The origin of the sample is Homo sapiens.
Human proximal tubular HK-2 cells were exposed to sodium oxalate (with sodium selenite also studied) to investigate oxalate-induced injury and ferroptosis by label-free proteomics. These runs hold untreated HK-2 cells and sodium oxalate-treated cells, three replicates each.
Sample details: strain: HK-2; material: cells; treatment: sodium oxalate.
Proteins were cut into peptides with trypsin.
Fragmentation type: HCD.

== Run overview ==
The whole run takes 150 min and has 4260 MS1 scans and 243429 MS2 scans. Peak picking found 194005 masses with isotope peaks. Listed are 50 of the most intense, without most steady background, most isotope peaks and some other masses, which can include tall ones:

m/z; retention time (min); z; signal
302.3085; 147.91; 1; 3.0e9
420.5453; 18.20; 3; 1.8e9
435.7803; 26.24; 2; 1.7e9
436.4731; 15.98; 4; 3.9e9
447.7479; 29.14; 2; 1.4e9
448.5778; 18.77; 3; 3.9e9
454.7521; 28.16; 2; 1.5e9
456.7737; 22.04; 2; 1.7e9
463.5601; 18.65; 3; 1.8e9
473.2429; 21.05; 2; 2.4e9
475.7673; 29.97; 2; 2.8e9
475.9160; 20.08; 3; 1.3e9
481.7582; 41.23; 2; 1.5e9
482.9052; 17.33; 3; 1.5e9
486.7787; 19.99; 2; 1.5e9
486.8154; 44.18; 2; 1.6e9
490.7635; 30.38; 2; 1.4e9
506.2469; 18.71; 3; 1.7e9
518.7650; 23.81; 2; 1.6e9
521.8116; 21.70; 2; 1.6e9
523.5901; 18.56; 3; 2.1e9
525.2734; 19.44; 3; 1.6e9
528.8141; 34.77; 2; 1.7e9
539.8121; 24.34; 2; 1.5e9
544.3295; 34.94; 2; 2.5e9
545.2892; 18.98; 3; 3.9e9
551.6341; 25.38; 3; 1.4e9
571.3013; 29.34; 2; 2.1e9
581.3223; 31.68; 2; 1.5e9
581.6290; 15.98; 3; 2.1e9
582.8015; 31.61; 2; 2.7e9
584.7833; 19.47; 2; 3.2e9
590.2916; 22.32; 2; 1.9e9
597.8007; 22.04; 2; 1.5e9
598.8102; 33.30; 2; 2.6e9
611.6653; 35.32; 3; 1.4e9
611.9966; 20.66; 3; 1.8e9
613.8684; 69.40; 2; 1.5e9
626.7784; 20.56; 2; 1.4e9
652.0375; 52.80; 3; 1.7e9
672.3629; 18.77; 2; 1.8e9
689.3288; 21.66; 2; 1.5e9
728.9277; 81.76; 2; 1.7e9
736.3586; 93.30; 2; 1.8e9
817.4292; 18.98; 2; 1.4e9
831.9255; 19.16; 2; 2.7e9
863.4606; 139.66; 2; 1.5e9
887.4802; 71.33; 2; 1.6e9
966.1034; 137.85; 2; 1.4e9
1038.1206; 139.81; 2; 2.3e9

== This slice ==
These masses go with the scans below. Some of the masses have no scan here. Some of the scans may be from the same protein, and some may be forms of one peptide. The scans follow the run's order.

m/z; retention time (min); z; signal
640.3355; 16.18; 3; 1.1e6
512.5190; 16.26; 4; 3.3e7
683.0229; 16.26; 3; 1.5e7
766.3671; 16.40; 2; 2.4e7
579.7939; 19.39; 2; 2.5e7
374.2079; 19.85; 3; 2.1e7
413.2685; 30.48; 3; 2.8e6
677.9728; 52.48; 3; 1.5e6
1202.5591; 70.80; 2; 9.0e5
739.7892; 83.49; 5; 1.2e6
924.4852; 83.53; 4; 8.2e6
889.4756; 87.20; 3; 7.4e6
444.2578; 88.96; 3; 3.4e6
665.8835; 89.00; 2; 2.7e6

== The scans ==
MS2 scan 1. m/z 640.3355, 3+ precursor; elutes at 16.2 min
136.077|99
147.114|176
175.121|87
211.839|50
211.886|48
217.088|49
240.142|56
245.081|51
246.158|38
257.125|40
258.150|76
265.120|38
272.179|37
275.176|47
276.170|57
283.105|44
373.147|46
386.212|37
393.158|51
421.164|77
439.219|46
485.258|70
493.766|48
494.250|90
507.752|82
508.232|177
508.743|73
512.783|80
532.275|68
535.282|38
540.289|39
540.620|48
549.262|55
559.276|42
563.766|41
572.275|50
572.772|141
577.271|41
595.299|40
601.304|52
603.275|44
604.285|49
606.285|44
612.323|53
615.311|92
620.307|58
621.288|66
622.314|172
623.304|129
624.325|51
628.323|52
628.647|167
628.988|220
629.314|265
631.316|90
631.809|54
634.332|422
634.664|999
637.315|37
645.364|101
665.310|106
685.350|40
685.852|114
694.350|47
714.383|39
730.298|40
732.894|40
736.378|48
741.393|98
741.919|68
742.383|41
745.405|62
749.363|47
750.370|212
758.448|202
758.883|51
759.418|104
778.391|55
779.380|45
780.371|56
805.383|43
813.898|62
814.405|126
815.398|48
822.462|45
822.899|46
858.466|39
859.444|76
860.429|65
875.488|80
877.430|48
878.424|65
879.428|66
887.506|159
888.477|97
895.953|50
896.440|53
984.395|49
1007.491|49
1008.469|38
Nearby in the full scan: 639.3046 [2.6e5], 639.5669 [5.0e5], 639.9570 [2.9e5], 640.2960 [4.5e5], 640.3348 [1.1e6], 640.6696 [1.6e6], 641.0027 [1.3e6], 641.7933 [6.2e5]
Fragment ions:
147.114  y1
258.150  y2-NH3
275.176  y2
283.105  b3-H2O
386.212  y3-NH3
439.219  b8-H2O++
507.752  b9-H2O++
508.232  b9-NH3++
512.783  y8++
532.275  y4
572.275  b10-H2O++
628.323  y5-NH3
629.314  b11-NH3++
634.332  prec-H2O+++
634.664  prec-NH3+++
645.364  y5
685.350  b12-H2O++
685.852  b12-NH3++
694.350  b12++
732.894  y12-NH3++
741.393  y12++
749.363  b7-NH3
750.370  b13-NH3++
758.448  y6
758.883  b13++
813.898  b14-H2O++
814.405  b14-NH3++
822.899  b14++
877.430  b8-H2O
878.424  b15-NH3++
887.506  y7
895.953  y15++
Best candidate: QGDHSLKEHELLEQQK [99%]
Source protein: Splicing factor 3B subunit 2 (SF3B2, Q13435)

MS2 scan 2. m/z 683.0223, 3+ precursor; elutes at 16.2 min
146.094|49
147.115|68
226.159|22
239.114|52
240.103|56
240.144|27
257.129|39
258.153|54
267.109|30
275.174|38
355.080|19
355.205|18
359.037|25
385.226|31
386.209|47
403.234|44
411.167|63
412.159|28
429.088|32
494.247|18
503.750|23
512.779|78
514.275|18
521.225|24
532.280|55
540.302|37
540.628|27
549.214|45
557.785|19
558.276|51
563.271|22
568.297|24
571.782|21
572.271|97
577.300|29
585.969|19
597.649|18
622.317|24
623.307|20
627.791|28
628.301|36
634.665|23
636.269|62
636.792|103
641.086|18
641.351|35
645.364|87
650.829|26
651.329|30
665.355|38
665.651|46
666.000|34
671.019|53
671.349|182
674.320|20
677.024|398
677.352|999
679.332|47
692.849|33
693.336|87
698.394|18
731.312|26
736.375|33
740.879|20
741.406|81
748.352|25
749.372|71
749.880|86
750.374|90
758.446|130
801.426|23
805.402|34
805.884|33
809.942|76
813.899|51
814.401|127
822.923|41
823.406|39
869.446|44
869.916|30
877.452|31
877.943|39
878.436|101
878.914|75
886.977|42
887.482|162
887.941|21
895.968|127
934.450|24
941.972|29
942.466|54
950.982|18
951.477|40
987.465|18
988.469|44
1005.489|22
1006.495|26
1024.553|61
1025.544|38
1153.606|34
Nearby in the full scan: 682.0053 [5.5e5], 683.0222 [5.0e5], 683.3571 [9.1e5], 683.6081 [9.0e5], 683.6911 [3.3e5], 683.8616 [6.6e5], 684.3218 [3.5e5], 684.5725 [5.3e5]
Compared with scan 1, this peptide measures about 128.06 Da heavier. Shared peaks include scan 1's y1, y2, y4, y5, y6, y8++, y12++ and y15++. Moved by the same mass, divided by the ion's charge: scan 1's b13++ to 822.923 (b14++ here).
Fragment ions:
147.115  y1
239.114  b2-H2O
240.103  b2-NH3
257.129  b2
275.174  y2
385.226  y3-H2O
386.209  y3-NH3
403.234  y3
411.167  b4-H2O
412.159  b4-NH3
512.779  y8++
514.275  y4-H2O
532.280  y4
549.214  b5-NH3
568.297  y9-H2O++
571.782  b10-H2O++
572.271  b10-NH3++
577.300  y9++
597.649  y15+++
636.792  b11-NH3++
641.351  y10++
645.364  y5
677.024  prec-H2O+++
677.352  prec-NH3+++
692.849  b12-H2O++
693.336  b12-NH3++
741.406  y12++
748.352  b7-H2O
749.372  b13-H2O++
749.880  b13-NH3++
758.446  y6
801.426  y13-NH3++
809.942  y13++
813.899  b14-H2O++
814.401  b14-NH3++
822.923  b14++
877.943  b15-H2O++
878.436  b15-NH3++
887.482  y7
895.968  y15++
941.972  b16-H2O++
942.466  b16-NH3++
950.982  y16-H2O++
951.477  y16-NH3++
1005.489  b9-H2O
1006.495  b9-H2O 13C
1024.553  y8
1153.606  y9
Best candidate: QQGDHSLKEHELLEQQK [99%]
Source protein: Splicing factor 3B subunit 2 (SF3B2, Q13435)

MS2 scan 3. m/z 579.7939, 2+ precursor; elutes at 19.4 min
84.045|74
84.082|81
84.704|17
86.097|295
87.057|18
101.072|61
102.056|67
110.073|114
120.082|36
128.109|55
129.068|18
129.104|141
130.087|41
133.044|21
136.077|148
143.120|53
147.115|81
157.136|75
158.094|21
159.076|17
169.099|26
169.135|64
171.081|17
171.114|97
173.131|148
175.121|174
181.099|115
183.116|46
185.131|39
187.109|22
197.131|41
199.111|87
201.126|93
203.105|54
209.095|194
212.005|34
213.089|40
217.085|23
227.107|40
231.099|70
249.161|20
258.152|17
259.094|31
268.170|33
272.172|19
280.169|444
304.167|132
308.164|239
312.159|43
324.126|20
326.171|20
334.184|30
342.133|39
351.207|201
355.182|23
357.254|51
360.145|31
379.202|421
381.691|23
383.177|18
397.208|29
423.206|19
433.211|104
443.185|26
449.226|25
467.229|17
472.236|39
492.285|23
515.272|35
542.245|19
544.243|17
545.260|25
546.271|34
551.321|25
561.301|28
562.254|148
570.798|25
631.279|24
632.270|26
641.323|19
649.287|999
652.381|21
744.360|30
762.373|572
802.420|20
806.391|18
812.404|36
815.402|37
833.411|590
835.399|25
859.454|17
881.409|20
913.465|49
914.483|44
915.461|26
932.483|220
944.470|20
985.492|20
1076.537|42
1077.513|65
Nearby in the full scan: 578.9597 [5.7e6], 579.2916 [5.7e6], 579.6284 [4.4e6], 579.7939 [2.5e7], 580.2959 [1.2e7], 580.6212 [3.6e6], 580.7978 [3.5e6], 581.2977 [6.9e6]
Fragment ions:
84.045  immonium E-H2O
86.097  immonium L/I
102.056  a1
143.120  int VA-CO
157.136  int AL-CO
158.094  y1-NH3
169.135  int PV-CO
171.114  int VA
173.131  int LS-CO
175.121  y1
183.116  int LS-H2O
185.131  int AL
197.131  int PV
199.111  a2
201.126  int LS
209.095  b2-H2O
217.085  int SE
227.107  b2
231.099  int EE-CO
259.094  int EE
268.170  int PVA
304.167  y2
308.164  b3-H2O
326.171  b3
379.202  b4-H2O
381.691  y6++
397.208  b4
433.211  y3
492.285  b5-H2O
515.272  y9++
544.243  y4-H2O
562.254  y4
631.279  y5-H2O
632.270  y5-NH3
649.287  y5
744.360  y6-H2O
762.373  y6
815.402  y7-H2O
833.411  y7
914.483  y8-H2O
915.461  y8-NH3
932.483  y8
Best candidate: EPVALSEEER [99%]
Source protein: Splicing factor 3B subunit 2 (SF3B2, Q13435)

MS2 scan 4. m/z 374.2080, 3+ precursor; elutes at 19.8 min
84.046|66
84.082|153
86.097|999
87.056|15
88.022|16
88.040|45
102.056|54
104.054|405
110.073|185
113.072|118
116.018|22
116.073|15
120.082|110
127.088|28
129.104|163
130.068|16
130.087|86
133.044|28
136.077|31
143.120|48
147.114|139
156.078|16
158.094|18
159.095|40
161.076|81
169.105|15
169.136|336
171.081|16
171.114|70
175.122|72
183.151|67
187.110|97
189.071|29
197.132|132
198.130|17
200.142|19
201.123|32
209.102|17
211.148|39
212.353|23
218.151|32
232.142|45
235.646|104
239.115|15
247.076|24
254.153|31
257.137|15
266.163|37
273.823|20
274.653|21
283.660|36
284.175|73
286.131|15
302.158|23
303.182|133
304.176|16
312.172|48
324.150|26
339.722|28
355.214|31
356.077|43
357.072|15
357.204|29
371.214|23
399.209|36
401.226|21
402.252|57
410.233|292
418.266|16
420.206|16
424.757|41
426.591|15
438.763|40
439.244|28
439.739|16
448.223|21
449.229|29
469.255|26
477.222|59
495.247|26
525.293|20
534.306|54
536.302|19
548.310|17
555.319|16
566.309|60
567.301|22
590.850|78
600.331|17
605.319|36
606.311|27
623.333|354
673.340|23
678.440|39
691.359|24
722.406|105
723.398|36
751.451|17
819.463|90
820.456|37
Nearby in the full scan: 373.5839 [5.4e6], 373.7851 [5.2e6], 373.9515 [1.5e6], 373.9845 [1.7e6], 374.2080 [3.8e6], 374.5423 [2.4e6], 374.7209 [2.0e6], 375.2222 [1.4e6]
Fragment ions:
84.082  immonium K-NH3
86.097  immonium L/I
87.056  immonium N
104.054  immonium M
110.073  immonium H
129.104  y1-H2O
130.087  y1-NH3
143.120  a2
147.114  y1
161.076  int GM-CO
169.136  int PV-CO
171.114  b2
189.071  int GM
197.132  int PV
254.153  int PVG
266.163  y2-H2O
273.823  y8+++
283.660  y5++
284.175  y2
302.158  b3
312.172  y6++
355.214  y3
371.214  a4
399.209  b4
410.233  y8++
420.206  int PNAH
469.255  y4
566.309  y5
606.311  y6-NH3
623.333  y6
722.406  y7
819.463  y8
Best candidate: LGMPVGPNAHK [99%]
Source protein: Splicing factor 3B subunit 2 (SF3B2, Q13435)

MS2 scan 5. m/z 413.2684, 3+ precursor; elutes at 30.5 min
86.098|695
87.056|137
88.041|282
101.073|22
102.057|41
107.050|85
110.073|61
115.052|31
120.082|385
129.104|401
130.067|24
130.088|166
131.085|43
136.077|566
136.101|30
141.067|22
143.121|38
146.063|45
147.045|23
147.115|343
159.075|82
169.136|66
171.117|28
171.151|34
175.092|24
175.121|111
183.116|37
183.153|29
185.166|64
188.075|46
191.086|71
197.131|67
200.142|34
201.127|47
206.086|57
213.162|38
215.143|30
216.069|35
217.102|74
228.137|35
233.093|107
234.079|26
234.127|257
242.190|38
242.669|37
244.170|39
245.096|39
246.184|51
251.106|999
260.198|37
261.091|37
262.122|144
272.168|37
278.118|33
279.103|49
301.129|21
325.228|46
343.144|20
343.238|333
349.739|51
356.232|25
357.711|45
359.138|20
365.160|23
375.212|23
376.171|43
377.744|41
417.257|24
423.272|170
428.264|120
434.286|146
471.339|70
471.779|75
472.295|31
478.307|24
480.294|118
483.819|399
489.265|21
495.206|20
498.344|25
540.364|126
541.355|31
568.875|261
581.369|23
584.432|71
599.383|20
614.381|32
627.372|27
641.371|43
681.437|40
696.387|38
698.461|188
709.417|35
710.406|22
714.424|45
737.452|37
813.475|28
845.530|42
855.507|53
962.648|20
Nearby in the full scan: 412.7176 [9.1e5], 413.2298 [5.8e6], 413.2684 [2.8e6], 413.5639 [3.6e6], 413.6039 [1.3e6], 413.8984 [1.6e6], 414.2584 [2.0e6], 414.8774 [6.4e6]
Fragment ions:
86.098  immonium L/I
87.056  immonium N
131.085  a2
141.067  b2-H2O
175.121  y1
242.669  y4++
244.170  a3
272.168  b3
377.744  y6++
417.257  b8-H2O++
434.286  y7++
483.819  y8++
540.364  y9++
568.875  y10++
737.452  y6-NH3
Best candidate: TGIVLNRPVLR [99%]
Source protein: Splicing factor 3B subunit 2 (SF3B2, Q13435)

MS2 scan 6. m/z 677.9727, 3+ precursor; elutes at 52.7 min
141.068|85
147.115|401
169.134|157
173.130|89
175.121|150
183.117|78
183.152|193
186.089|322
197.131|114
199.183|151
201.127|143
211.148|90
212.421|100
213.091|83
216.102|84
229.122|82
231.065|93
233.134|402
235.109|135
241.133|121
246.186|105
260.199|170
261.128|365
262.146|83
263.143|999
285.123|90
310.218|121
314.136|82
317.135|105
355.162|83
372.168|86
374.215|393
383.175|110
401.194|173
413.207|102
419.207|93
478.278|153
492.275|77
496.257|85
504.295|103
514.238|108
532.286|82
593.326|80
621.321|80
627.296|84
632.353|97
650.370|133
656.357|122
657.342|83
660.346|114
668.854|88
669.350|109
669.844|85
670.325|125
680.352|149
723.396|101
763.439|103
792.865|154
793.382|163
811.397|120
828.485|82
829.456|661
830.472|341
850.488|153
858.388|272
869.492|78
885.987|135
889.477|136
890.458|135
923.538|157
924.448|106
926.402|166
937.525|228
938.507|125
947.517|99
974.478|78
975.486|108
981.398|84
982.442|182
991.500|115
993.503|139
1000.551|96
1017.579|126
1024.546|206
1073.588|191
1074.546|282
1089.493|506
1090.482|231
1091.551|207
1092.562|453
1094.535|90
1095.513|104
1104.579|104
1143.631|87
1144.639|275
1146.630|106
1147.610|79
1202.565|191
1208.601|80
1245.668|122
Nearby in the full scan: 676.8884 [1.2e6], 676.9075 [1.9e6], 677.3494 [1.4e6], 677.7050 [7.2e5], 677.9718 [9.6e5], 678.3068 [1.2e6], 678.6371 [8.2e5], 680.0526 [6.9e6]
Fragment ions:
175.121  y1
186.089  b3
262.146  y2
317.135  b4
670.325  y11++
680.352  y6
792.865  y14++
793.382  y7-H2O
811.397  y7
858.388  y15++
926.402  y8
1089.493  y9
1202.565  y10
Best candidate: GGAMMGSTHIYDMSTVMSR [90%]
Source protein: Splicing factor 3B subunit 2 (SF3B2, Q13435)

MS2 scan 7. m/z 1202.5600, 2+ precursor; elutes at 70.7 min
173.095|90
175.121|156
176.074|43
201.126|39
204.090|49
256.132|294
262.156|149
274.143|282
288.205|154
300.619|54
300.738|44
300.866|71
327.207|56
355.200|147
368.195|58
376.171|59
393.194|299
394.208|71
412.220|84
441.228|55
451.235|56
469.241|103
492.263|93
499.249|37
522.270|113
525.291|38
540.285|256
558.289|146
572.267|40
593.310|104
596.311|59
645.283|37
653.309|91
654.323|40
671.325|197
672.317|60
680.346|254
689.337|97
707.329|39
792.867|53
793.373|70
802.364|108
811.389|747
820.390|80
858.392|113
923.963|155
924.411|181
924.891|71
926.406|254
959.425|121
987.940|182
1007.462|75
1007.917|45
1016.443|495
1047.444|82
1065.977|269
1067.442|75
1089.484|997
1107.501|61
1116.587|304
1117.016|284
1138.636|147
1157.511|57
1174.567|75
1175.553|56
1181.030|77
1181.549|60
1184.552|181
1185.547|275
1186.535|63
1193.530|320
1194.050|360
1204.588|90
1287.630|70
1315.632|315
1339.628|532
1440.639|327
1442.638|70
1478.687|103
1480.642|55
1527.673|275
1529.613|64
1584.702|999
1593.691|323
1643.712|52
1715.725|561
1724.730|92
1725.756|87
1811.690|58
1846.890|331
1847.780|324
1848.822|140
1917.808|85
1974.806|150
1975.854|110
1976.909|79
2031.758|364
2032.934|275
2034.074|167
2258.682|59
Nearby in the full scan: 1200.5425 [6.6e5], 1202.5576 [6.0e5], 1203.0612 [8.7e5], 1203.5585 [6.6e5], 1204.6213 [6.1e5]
Against scan 6, the neutral mass is about 372.21 Da heavier. Recurring here: scan 6's y1, y6, y7, y8, y9, y14++ and y15++. Shifted by that mass: scan 6's b3 to 558.289 (b7 here), b4 to 689.337 (b8 here).
Fragment ions:
173.095  b2
175.121  y1
201.126  int TV
256.132  b3-H2O
262.156  y2
274.143  b3
355.200  b4-H2O
376.171  y3-NH3
393.194  y3
412.220  b5-H2O
469.241  b6-H2O
492.263  y4
540.285  b7-H2O
558.289  b7
593.310  y5
671.325  b8-H2O
680.346  y6
689.337  b8
792.867  y14++
793.373  y7-H2O
802.364  b9-H2O
811.389  y7
820.390  b9
858.392  y15++
926.406  y8
959.425  y17++
987.940  y18++
1007.917  y19-NH3++
1016.443  y19++
1047.444  b12-H2O
1065.977  y20++
1089.484  y9
1107.501  y21-H2O++
1184.552  y10-H2O
1185.547  y10-NH3
1193.530  prec-H2O++
1194.050  prec-NH3++
1287.630  a14
1315.632  b14
1339.628  y11
1440.639  y12
1478.687  b15
1527.673  y13
1584.702  y14
1593.691  b16
1715.725  y15
1724.730  b17
1917.808  y17
Best candidate: TATVGGAMMGSTHIYDMSTVMSR [99%]
Source protein: Splicing factor 3B subunit 2 (SF3B2, Q13435)

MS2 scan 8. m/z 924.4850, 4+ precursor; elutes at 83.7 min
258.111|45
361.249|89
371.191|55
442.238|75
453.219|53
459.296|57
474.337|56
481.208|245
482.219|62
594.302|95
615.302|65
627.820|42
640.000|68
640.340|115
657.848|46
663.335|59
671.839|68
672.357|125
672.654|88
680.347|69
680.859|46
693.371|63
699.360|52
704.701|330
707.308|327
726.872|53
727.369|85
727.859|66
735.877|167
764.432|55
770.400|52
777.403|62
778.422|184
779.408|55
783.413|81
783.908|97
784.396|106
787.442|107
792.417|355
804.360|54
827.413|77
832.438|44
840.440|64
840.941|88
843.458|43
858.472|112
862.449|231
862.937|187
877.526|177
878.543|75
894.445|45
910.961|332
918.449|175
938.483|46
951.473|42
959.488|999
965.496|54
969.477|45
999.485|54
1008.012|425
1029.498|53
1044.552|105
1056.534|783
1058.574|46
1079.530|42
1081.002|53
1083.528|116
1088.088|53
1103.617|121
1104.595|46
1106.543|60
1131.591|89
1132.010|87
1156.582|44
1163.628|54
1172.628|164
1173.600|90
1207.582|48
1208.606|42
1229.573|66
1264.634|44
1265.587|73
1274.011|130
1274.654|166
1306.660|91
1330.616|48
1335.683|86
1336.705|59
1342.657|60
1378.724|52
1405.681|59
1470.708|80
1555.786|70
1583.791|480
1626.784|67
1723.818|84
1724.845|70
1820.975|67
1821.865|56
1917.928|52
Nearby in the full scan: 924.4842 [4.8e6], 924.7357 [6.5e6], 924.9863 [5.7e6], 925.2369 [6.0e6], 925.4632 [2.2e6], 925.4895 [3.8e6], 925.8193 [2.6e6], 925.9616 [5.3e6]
Fragment ions:
258.111  int QE
459.296  y4
481.208  b4
615.302  b11++
640.000  y18+++
640.340  y18+++ 13C
663.335  b12-NH3++
671.839  b12++
672.357  y19+++
699.360  y6-NH3
704.701  y20+++
707.308  b6
726.872  b13-H2O++
727.369  b13-NH3++
727.859  y13-H2O++
735.877  b13++
770.400  y7-NH3
783.413  b14-H2O++
783.908  b14-NH3++
787.442  y7
792.417  b14++
804.360  b7
832.438  b15-NH3++
840.941  b15++
858.472  y8
862.449  y16++
910.961  y17++
959.488  y18++
999.485  y19-NH3++
1008.012  y19++
1029.498  b9
1044.552  y9
1056.534  y20++
1079.530  b30+++
1083.528  b10-NH3
1172.628  y11
1229.573  b11
1335.683  y12
1342.657  b12
1470.708  b13
1583.791  b14
1626.784  y15
1917.928  y18
Best candidate: [+42.0106]-ATEHPEPPKAELQLPPPPPPGHYGAWAAQELQAK [99%]
Source protein: Splicing factor 3B subunit 2 (SF3B2, Q13435)

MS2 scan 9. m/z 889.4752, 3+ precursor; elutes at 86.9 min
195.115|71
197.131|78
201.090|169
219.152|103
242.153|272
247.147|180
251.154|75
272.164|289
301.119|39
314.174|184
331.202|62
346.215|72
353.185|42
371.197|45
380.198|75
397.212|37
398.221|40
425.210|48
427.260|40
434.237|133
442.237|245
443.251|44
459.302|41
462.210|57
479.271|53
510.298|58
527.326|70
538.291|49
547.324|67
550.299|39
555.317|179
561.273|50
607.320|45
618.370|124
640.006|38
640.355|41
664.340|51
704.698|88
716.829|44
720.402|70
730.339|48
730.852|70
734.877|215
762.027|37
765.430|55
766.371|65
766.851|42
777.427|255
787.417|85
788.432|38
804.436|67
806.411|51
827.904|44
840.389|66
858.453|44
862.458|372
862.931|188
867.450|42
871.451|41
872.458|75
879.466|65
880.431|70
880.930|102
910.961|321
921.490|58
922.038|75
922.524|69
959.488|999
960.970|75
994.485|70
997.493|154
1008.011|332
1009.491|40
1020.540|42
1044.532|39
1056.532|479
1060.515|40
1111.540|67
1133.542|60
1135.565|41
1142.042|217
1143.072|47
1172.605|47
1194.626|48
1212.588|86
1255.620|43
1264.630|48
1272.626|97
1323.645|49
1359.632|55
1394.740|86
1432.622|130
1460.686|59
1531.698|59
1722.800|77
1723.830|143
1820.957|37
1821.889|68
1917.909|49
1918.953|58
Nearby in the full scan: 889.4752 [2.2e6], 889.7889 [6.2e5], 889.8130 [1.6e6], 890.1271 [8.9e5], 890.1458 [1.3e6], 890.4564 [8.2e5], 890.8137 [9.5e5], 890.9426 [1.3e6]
Compared with scan 8, the neutral mass is about 1028.51 Da lighter. The peaks in common include that scan's y4, y8, y9, y11, y17++, y18++, y19++ and y20++.
Fragment ions:
201.090  b2
314.174  b3
346.215  y3
425.210  b4-NH3
442.237  b4
459.302  y4
538.291  b5-NH3
555.317  b5
787.417  y7
858.453  y8
910.961  y17++
959.488  y18++
1008.011  y19++
1044.532  y9
1056.532  y20++
1172.605  y11
1723.830  y16
Best candidate: AELQLPPPPPPGHYGAWAAQELQAK [99%]
Source protein: Splicing factor 3B subunit 2 (SF3B2, Q13435)

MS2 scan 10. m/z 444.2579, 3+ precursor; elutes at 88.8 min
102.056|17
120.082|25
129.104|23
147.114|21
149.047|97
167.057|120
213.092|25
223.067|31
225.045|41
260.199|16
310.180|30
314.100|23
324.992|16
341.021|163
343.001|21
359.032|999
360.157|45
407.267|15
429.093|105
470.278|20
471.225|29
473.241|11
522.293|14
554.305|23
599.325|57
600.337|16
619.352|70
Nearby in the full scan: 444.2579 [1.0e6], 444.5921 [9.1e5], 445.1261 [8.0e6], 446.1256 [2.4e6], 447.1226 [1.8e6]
Fragment ions:
102.056  immonium E
120.082  immonium F
129.104  y1-H2O
147.114  y1
260.199  y2
310.180  y5++
407.267  y3
470.278  b4
522.293  y4
599.325  b5
619.352  y5
Best candidate: KPPFELPDFIK [90%]
Source protein: Splicing factor 3B subunit 2 (SF3B2, Q13435)

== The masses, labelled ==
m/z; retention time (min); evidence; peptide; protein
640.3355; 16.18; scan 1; QGDHSLKEHELLEQQK; SF3B2
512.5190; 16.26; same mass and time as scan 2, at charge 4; QQGDHSLKEHELLEQQK; SF3B2
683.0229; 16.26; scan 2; QQGDHSLKEHELLEQQK; SF3B2
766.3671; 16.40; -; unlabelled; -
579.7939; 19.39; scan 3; EPVALSEEER; SF3B2
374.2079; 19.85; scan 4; LGMPVGPNAHK; SF3B2
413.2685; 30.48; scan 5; TGIVLNRPVLR; SF3B2
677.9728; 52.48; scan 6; GGAMMGSTHIYDMSTVMSR; SF3B2
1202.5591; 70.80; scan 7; TATVGGAMMGSTHIYDMSTVMSR; SF3B2
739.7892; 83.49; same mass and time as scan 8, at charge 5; [+42.0106]-ATEHPEPPKAELQLPPPPPPGHYGAWAAQELQAK; SF3B2
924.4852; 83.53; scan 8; [+42.0106]-ATEHPEPPKAELQLPPPPPPGHYGAWAAQELQAK; SF3B2
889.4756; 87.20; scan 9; AELQLPPPPPPGHYGAWAAQELQAK; SF3B2
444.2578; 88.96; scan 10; KPPFELPDFIK; SF3B2
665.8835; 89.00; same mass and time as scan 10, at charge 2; KPPFELPDFIK; SF3B2

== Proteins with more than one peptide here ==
- Scans 1, 2, 3, 4, 5, 6, 7, 8, 9 and 10: 10 peptides of Splicing factor 3B subunit 2 (SF3B2, Q13435). These scans cover residues 2-35, 61-71, 137-146, 166-182, 519-529, 617-627 and 792-814 of its 895 residues.